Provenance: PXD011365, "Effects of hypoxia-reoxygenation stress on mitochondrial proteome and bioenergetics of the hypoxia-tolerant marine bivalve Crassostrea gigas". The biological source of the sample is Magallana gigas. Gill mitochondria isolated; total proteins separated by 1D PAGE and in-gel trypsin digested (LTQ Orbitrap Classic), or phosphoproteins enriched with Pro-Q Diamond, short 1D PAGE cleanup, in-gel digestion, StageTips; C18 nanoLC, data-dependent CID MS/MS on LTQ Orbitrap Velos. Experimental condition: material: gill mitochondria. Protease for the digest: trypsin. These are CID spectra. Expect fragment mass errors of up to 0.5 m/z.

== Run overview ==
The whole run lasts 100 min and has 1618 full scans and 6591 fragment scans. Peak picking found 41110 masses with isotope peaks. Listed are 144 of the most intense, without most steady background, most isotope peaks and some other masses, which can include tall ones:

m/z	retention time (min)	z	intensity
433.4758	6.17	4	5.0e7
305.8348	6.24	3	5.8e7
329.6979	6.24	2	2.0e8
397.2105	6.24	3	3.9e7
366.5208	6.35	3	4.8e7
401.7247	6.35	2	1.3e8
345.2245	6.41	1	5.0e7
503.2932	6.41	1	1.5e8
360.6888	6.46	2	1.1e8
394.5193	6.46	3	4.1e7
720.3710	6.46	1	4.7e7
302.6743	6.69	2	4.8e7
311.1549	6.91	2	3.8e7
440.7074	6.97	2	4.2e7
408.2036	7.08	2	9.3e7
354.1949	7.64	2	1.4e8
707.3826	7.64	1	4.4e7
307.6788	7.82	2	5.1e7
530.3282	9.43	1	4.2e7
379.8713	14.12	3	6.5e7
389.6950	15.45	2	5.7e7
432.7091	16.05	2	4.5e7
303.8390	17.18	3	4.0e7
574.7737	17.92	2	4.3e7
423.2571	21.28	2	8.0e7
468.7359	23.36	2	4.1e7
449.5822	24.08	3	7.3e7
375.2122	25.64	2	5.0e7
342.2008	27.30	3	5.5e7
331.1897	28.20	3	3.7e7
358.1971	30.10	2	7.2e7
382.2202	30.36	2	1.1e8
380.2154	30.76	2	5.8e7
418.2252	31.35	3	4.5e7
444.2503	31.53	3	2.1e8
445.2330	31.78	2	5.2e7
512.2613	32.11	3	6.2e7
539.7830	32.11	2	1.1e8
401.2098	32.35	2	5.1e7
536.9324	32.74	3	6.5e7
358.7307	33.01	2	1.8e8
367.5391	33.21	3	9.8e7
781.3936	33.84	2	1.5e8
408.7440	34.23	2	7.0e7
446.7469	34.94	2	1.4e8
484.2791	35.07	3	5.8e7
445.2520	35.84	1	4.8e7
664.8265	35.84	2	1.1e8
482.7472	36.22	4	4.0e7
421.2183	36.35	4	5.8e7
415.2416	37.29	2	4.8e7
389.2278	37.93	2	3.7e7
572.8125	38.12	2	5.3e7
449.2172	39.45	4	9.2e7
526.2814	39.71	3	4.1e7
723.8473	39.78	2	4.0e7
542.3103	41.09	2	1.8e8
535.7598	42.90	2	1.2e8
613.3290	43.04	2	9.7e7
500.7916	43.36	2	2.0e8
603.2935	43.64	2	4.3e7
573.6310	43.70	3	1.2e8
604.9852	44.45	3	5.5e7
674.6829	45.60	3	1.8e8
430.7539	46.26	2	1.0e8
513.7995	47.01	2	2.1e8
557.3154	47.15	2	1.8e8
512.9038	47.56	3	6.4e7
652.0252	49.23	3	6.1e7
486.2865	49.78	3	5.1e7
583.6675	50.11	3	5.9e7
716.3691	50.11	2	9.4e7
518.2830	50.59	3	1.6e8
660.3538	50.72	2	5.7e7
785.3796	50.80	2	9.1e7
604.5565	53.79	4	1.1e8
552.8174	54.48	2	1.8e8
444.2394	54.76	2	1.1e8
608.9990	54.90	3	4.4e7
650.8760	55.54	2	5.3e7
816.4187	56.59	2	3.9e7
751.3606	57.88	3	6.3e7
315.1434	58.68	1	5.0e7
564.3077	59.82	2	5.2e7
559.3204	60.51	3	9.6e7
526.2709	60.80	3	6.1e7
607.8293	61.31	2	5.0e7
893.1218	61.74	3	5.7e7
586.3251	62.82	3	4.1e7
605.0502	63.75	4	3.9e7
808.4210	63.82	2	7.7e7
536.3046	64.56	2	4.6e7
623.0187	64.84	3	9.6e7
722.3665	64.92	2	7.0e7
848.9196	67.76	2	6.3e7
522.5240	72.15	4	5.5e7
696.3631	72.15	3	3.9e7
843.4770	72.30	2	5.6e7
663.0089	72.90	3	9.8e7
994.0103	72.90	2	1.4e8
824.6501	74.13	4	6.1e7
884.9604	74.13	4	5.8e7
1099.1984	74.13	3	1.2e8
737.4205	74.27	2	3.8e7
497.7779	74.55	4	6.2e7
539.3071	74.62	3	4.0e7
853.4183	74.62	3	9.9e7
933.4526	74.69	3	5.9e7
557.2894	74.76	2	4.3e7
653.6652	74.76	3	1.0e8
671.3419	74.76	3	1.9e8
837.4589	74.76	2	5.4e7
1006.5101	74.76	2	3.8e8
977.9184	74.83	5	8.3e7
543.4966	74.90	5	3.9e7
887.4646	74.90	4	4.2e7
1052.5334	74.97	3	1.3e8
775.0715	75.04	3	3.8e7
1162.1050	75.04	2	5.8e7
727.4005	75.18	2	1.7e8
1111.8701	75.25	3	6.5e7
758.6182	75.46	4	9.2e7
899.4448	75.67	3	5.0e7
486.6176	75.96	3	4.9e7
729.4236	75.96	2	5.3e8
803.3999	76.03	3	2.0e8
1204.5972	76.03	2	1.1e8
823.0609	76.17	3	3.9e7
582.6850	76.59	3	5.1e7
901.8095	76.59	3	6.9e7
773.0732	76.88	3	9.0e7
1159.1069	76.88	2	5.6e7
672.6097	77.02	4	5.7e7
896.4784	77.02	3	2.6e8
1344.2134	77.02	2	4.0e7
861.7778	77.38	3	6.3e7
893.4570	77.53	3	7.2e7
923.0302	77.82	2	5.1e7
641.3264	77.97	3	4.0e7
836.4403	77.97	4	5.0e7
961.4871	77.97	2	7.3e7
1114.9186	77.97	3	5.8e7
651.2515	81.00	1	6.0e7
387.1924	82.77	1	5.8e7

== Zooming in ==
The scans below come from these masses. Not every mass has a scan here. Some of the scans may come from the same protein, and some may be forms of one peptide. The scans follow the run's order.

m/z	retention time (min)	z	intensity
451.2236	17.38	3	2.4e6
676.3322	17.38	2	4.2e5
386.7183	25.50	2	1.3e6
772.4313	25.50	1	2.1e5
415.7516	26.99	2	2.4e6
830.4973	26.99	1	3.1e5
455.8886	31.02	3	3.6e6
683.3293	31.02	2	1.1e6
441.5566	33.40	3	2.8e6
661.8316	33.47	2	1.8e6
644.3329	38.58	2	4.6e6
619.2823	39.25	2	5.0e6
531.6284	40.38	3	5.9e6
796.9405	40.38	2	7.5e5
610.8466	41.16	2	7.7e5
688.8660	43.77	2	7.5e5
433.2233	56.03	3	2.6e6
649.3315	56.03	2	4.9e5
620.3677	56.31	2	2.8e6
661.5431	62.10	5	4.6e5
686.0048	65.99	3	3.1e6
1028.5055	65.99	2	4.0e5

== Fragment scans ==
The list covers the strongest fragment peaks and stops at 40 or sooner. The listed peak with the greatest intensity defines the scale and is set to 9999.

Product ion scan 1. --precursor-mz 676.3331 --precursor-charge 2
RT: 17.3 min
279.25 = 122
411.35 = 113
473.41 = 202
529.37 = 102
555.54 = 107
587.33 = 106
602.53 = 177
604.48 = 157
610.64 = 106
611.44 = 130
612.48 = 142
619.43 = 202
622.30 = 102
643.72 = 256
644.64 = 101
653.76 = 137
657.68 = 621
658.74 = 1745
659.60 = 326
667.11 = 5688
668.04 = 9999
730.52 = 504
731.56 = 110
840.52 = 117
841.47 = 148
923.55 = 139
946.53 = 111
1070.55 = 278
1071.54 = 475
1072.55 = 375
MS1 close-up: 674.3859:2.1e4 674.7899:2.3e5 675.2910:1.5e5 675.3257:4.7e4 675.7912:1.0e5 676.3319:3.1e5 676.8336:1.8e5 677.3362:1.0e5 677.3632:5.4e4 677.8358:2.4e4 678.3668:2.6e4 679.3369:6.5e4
Candidate: QNYTDKEGQLR (99%)
Interpreted peaks:
| m/z | ion |
|---|---|
| 473.41 | y4+ |
| 667.11 | precursor-H2O++ |
| 730.52 | y6+ |
| 731.56 | y6+ M+1 |

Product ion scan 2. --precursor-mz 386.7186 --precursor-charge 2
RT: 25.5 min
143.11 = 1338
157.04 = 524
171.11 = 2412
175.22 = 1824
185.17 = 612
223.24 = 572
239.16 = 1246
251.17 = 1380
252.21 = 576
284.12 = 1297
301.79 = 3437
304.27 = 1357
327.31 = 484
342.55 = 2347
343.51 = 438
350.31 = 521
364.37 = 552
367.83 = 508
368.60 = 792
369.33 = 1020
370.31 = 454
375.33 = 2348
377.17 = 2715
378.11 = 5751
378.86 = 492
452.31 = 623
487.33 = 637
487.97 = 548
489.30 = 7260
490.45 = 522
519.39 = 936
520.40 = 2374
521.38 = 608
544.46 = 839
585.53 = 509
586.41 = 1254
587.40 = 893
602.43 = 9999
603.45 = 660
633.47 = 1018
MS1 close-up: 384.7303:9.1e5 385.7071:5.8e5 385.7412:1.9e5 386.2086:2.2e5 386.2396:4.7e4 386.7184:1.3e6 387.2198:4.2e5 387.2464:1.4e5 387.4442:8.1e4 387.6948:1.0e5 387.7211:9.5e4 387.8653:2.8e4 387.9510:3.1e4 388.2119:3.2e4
Candidate: GLLNAER (98%)
Interpreted peaks:
| m/z | ion |
|---|---|
| 143.11 | a2+ |
| 171.11 | b2+ |
| 175.22 | y1+ |
| 301.79 | y5++ |
| 304.27 | y2+ |
| 375.33 | y3+ |
| 378.11 | precursor-H2O++ |
| 452.31 | b5-NH3+ |
| 489.30 | y4+ |
| 490.45 | y4+ M+1 |
| 602.43 | y5+ |
| 603.45 | y5+ M+1 |

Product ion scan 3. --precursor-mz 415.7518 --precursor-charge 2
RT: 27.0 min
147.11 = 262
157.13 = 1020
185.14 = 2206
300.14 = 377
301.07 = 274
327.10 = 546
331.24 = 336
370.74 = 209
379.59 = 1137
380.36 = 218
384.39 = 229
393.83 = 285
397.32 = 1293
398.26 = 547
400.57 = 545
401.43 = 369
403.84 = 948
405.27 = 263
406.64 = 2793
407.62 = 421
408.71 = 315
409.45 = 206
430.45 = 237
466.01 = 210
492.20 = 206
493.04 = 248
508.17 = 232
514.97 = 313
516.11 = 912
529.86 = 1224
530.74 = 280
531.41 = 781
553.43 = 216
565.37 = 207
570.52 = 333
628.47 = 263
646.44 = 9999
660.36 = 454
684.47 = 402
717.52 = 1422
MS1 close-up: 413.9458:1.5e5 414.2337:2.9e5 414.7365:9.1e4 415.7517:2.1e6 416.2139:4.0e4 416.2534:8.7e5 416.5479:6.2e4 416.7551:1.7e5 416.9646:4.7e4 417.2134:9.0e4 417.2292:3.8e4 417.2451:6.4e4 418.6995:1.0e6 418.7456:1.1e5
Candidate: LADTVAIK (99%)
Interpreted peaks:
| m/z | ion |
|---|---|
| 147.11 | y1+ |
| 157.13 | a2+ |
| 185.14 | b2+ |
| 300.14 | b3+ |
| 331.24 | y3+ |
| 406.64 | precursor-H2O++ |
| 430.45 | y4+ |
| 531.41 | y5+ |
| 553.43 | b6-H2O+ |
| 628.47 | y6-H2O+ |
| 646.44 | y6+ |
| 684.47 | b7+ |
| 717.52 | y7+ |

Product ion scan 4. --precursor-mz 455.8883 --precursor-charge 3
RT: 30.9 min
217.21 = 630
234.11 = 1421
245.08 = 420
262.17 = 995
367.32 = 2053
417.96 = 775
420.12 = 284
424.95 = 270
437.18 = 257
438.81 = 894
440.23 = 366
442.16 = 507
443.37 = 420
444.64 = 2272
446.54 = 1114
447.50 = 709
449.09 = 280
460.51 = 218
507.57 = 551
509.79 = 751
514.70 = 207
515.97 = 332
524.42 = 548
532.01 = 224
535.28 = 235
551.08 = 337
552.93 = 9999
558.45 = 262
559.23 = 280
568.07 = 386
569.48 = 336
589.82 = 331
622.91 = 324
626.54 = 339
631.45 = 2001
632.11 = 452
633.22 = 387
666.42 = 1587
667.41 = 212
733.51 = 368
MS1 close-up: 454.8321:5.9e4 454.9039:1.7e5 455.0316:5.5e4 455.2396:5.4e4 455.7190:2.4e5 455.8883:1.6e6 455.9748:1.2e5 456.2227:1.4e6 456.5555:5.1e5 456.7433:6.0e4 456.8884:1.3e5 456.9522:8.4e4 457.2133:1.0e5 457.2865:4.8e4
Candidate: NFGQADPEFGRK (99%)
Interpreted peaks:
| m/z | ion |
|---|---|
| 234.11 | a2+ |
| 262.17 | b2+ |
| 367.32 | y6++ |
| 424.95 | y7++ |
| 460.51 | y8++ |
| 524.42 | y9++ |
| 552.93 | y10++ |
| 626.54 | y11++ |
| 733.51 | y6+ |

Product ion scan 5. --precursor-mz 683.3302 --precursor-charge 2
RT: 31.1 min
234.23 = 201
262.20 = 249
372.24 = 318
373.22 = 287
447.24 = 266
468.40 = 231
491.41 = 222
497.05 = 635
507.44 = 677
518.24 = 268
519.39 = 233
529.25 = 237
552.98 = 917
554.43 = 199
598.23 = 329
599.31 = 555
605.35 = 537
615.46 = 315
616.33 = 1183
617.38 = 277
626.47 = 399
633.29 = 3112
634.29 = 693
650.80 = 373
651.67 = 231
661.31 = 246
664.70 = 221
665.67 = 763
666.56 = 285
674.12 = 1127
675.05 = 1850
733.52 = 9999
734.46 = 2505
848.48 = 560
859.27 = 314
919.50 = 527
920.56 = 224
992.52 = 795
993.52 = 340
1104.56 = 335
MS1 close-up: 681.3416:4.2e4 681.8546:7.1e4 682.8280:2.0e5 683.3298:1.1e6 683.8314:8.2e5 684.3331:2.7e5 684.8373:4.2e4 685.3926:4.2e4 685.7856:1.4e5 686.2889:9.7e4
Same neutral mass as scan 4, at another charge and at about the same time. Shared peaks include scan 4's b2+, y6+, y10++ and y11++.
Candidate: NFGQADPEFGRK (99%)
Interpreted peaks:
| m/z | ion |
|---|---|
| 234.23 | a2+ |
| 262.20 | b2+ |
| 447.24 | b4+ |
| 507.44 | y4+ |
| 518.24 | b5+ |
| 552.98 | y10++ |
| 605.35 | a6+ |
| 616.33 | b6-NH3+ |
| 617.38 | b6-NH3+ M+1 |
| 626.47 | y11++ |
| 633.29 | b6+ |
| 634.29 | b6+ M+1 |
| 674.12 | precursor-H2O++ |
| 733.52 | y6+ |
| 734.46 | y6+ M+1 |
| 848.48 | y7+ |
| 859.27 | b8+ |
| 919.50 | y8+ |
| 920.56 | y8+ M+1 |
| 1104.56 | y10+ |

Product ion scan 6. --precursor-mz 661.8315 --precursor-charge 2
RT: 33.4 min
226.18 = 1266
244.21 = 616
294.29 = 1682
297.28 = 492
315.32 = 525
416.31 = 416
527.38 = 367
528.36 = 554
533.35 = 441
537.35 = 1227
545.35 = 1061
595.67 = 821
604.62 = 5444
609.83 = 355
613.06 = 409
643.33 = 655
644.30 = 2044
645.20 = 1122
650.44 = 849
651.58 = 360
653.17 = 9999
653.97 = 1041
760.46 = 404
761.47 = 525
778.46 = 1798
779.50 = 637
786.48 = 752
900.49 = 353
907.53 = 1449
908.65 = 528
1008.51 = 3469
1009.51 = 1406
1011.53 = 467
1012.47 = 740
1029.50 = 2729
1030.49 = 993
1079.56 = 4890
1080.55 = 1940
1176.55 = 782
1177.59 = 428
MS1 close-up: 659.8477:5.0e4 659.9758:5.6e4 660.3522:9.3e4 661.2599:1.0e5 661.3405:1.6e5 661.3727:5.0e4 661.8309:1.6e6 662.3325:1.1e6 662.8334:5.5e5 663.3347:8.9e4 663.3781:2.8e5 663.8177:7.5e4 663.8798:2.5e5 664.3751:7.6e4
Candidate: DKATEQLNEFK (99%)
Interpreted peaks:
| m/z | ion |
|---|---|
| 226.18 | b2-H2O+ |
| 244.21 | b2+ |
| 294.29 | y2+ |
| 297.28 | b3-H2O+ |
| 315.32 | b3+ |
| 416.31 | b4+ |
| 527.38 | b5-H2O+ |
| 528.36 | b5-NH3+ |
| 537.35 | y4+ |
| 545.35 | b5+ |
| 595.67 | y10-H2O++ |
| 604.62 | y10++ |
| 650.44 | y5+ |
| 651.58 | y5+ M+1 |
| 653.17 | precursor-H2O++ |
| 760.46 | y6-H2O+ |
| 761.47 | y6-NH3+ |
| 778.46 | y6+ |
| 779.50 | y6+ M+1 |
| 786.48 | b7+ |
| 900.49 | b8+ |
| 907.53 | y7+ |
| 908.65 | y7+ M+1 |
| 1008.51 | y8+ |
| 1009.51 | y8+ M+1 |
| 1011.53 | b9-H2O+ |
| 1012.47 | b9-NH3+ |
| 1029.50 | b9+ |
| 1030.49 | b9+ M+1 |
| 1079.56 | y9+ |
| 1080.55 | y9+ M+1 |
| 1176.55 | b10+ |
| 1177.59 | b10+ M+1 |

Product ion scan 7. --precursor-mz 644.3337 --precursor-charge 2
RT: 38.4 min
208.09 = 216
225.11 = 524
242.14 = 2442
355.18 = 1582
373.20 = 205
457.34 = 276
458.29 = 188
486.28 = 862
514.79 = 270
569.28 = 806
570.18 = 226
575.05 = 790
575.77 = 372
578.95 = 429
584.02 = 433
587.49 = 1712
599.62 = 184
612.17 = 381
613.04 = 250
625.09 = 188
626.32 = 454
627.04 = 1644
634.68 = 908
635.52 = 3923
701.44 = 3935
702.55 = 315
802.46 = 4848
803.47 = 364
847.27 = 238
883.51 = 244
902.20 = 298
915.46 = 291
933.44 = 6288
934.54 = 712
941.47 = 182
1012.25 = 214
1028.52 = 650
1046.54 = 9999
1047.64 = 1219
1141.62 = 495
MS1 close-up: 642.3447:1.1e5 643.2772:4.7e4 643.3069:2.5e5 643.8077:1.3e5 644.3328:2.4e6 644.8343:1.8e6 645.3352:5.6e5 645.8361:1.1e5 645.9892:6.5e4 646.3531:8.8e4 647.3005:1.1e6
Candidate: IQIMTPEQAEK (99%)
Interpreted peaks:
| m/z | ion |
|---|---|
| 225.11 | b2-NH3+ |
| 242.14 | b2+ |
| 355.18 | b3+ |
| 457.34 | y4-H2O+ |
| 486.28 | b4+ |
| 514.79 | y9-H2O++ |
| 569.28 | b5-H2O+ |
| 570.18 | b5-H2O+ M+1 |
| 578.95 | y10-H2O++ |
| 587.49 | b5+ |
| 635.52 | precursor-H2O++ |
| 701.44 | y6+ |
| 702.55 | y6+ M+1 |
| 802.46 | y7+ |
| 803.47 | y7+ M+1 |
| 915.46 | y8-H2O+ |
| 933.44 | y8+ |
| 934.54 | y8+ M+1 |
| 941.47 | b8+ |
| 1028.52 | y9-H2O+ |
| 1046.54 | y9+ |
| 1047.64 | y9+ M+1 |
| 1141.62 | b10+ |

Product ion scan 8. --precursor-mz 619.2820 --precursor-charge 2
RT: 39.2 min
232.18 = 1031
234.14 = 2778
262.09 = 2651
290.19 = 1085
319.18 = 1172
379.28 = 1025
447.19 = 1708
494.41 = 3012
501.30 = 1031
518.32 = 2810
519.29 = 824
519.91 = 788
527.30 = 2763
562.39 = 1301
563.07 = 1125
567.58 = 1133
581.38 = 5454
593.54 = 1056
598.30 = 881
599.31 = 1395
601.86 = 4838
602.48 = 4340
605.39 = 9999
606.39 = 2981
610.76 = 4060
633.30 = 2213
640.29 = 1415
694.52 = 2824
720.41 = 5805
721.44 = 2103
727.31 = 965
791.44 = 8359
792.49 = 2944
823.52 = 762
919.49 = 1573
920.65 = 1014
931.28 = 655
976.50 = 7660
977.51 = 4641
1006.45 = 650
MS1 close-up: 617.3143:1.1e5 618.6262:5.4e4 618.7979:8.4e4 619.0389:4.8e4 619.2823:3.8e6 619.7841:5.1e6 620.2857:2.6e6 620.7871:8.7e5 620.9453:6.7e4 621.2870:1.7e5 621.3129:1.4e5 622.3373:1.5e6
Compared with scan 4, the neutral mass is about 128.09 Da lighter. The peaks in common include scan 4's b2+. Shifted by that mass, divided by the ion's charge: that scan's y6+ to 605.39 (y5+ here), y11++ to 562.39 (y10++ here).
Candidate: NFGQADPEFGR (99%)
Interpreted peaks:
| m/z | ion |
|---|---|
| 232.18 | y2+ |
| 234.14 | a2+ |
| 262.09 | b2+ |
| 319.18 | b3+ |
| 379.28 | y3+ |
| 447.19 | b4+ |
| 501.30 | b5-NH3+ |
| 518.32 | b5+ |
| 519.29 | b5+ M+1 |
| 562.39 | y10++ |
| 605.39 | y5+ |
| 606.39 | y5+ M+1 |
| 610.76 | precursor-H2O++ |
| 633.30 | b6+ |
| 720.41 | y6+ |
| 721.44 | y6+ M+1 |
| 791.44 | y7+ |
| 792.49 | y7+ M+1 |
| 919.49 | y8+ |
| 920.65 | y8+ M+1 |
| 976.50 | y9+ |
| 977.51 | y9+ M+1 |
| 1006.45 | b9+ |

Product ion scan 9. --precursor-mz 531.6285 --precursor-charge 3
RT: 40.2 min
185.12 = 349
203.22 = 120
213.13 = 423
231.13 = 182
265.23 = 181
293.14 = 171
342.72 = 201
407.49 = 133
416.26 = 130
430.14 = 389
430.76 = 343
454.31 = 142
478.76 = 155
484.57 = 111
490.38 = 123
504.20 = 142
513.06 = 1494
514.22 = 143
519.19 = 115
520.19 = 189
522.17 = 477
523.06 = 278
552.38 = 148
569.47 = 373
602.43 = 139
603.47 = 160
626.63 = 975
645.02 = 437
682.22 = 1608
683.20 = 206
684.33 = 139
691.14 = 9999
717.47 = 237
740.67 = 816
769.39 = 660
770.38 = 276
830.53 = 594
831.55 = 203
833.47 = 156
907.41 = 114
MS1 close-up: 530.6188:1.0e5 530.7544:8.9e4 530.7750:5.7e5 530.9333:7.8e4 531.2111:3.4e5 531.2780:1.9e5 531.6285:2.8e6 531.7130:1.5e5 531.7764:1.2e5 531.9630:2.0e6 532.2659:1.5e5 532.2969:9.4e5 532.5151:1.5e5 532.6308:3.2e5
Candidate: LVENIGNHLINTQK (90%)
Interpreted peaks:
| m/z | ion |
|---|---|
| 213.13 | b2+ |
| 513.06 | y9++ |
| 626.63 | y11++ or b6+ |
| 682.22 | y12-H2O++ |
| 691.14 | y12++ |
| 740.67 | y13++ or b7+ |

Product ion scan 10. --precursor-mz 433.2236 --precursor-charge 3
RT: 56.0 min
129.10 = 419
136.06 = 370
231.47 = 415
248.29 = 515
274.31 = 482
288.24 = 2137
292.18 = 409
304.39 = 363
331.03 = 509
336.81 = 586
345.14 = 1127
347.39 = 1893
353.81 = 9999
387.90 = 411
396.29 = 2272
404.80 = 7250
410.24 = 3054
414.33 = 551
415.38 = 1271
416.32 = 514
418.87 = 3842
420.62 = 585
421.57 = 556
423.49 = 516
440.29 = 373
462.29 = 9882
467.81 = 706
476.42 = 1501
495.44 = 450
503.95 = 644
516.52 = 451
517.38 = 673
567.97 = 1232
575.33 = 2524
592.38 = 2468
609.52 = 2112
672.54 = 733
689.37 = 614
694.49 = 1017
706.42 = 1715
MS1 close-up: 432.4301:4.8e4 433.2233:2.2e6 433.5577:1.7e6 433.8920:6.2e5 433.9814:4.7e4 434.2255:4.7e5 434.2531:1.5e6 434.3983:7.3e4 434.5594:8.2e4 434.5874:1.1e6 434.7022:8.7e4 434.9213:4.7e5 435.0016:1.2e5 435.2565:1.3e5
Candidate: YKWNPFDVTK (99%)
Interpreted peaks:
| m/z | ion |
|---|---|
| 248.29 | y2+ |
| 274.31 | b2-H2O+ |
| 292.18 | b2+ |
| 347.39 | y3+ |
| 353.81 | y6++ |
| 418.87 | b6++ |
| 462.29 | y4+ |
| 476.42 | b7++ |
| 503.95 | y8++ |
| 567.97 | y9++ |
| 575.33 | b4-NH3+ |
| 592.38 | b4+ |
| 609.52 | y5+ |
| 689.37 | b5+ |
| 706.42 | y6+ |

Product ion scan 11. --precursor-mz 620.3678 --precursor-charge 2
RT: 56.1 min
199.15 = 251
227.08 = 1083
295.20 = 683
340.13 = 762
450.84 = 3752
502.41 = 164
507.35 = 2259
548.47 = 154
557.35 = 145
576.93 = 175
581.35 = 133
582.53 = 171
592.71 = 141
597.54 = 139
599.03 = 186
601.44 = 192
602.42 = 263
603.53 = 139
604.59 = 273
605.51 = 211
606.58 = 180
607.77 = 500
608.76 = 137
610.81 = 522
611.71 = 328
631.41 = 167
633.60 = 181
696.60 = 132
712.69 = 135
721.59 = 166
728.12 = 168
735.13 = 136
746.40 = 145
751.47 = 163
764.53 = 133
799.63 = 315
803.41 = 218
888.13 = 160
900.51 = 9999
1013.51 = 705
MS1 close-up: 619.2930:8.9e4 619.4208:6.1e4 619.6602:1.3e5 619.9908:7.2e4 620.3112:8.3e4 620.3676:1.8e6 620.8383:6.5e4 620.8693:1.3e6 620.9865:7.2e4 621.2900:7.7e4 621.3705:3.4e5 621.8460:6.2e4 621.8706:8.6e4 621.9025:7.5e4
Candidate: ILIPGINDSVAK (99%)
Interpreted peaks:
| m/z | ion |
|---|---|
| 199.15 | a2+ |
| 227.08 | b2+ |
| 340.13 | b3+ |
| 450.84 | y9++ |
| 507.35 | y10++ |
| 803.41 | y8+ |
| 900.51 | y9+ |
| 1013.51 | y10+ |

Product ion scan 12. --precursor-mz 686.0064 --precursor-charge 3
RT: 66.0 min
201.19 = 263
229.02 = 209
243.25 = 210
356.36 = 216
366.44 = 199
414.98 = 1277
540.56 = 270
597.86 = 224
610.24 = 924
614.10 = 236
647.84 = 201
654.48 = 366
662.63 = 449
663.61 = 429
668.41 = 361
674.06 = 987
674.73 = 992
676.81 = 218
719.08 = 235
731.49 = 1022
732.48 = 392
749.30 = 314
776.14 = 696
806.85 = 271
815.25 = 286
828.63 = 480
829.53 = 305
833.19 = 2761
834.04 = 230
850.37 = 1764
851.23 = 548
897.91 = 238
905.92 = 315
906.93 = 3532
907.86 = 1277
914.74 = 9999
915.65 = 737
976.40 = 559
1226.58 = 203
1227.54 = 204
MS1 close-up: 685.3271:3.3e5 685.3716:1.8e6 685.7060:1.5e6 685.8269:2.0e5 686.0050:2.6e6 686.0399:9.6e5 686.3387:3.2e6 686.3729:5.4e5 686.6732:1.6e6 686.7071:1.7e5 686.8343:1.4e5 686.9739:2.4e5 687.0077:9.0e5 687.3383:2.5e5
Candidate: DLYNNIEDGKYPSWTLK (99%)
Interpreted peaks:
| m/z | ion |
|---|---|
| 201.19 | a2+ |
| 229.02 | b2+ |
| 243.25 | y2-NH3+ |
| 540.56 | y9++ |
| 597.86 | y10++ |
| 610.24 | y15+++ |
| 647.84 | y16+++ |
| 662.63 | y11++ |
| 719.08 | y12++ |
| 731.49 | y6+ |
| 732.48 | y6+ M+1 |
| 776.14 | y13++ |
| 833.19 | y14++ |
| 914.74 | y15++ |

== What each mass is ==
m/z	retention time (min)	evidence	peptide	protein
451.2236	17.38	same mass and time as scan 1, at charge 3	QNYTDKEGQLR	Carnitine O-acetyltransferase (K1Q257)
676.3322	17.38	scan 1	QNYTDKEGQLR	Carnitine O-acetyltransferase (K1Q257)
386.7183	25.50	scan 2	GLLNAER	Xylose isomerase (K1QKM4)
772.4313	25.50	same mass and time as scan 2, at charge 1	GLLNAER	Xylose isomerase (K1QKM4)
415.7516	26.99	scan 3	LADTVAIK	Cytosolic non-specific dipeptidase (K1RJ70)
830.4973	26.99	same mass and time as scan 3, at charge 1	LADTVAIK	Cytosolic non-specific dipeptidase (K1RJ70)
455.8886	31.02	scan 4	NFGQADPEFGRK	Catalase (A0A8W8J4B0)
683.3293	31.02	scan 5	NFGQADPEFGRK	Catalase (A0A8W8J4B0)
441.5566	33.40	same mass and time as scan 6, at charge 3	DKATEQLNEFK	Catalase (A0A8W8J4B0) (or a close relative)
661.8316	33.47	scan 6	DKATEQLNEFK	Catalase (A0A8W8J4B0) (or a close relative)
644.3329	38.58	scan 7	IQIMTPEQAEK	a variant or close relative of Catalase (A0A8W8J4B0)
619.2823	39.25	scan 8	NFGQADPEFGR	Catalase (A0A8W8J4B0)
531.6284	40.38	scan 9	LVENIGNHLINTQK	Catalase (A0A8W8J4B0)
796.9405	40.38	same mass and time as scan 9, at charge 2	LVENIGNHLINTQK	Catalase (A0A8W8J4B0)
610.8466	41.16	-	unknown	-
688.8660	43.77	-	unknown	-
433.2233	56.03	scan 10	YKWNPFDVTK	Catalase (A0A8W8J4B0)
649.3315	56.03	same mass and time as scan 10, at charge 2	YKWNPFDVTK	Catalase (A0A8W8J4B0)
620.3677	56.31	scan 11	ILIPGINDSVAK	Cytosolic non-specific dipeptidase (K1RJ70)
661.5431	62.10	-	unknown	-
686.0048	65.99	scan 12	DLYNNIEDGKYPSWTLK	Catalase (A0A8W8J4B0)
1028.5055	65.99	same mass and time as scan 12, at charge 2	DLYNNIEDGKYPSWTLK	Catalase (A0A8W8J4B0)

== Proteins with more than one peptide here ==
- Scans 3 and 11: 2 peptides of Cytosolic non-specific dipeptidase (CGI_10023407, K1RJ70, Magallana gigas). These scans cover residues 21-28 and 256-267 of its 528 residues.
- Scans 4, 5, 6, 7, 8, 9, 10 and 12: 7 peptides of Catalase (A0A8W8J4B0, Magallana gigas) or of its close relatives.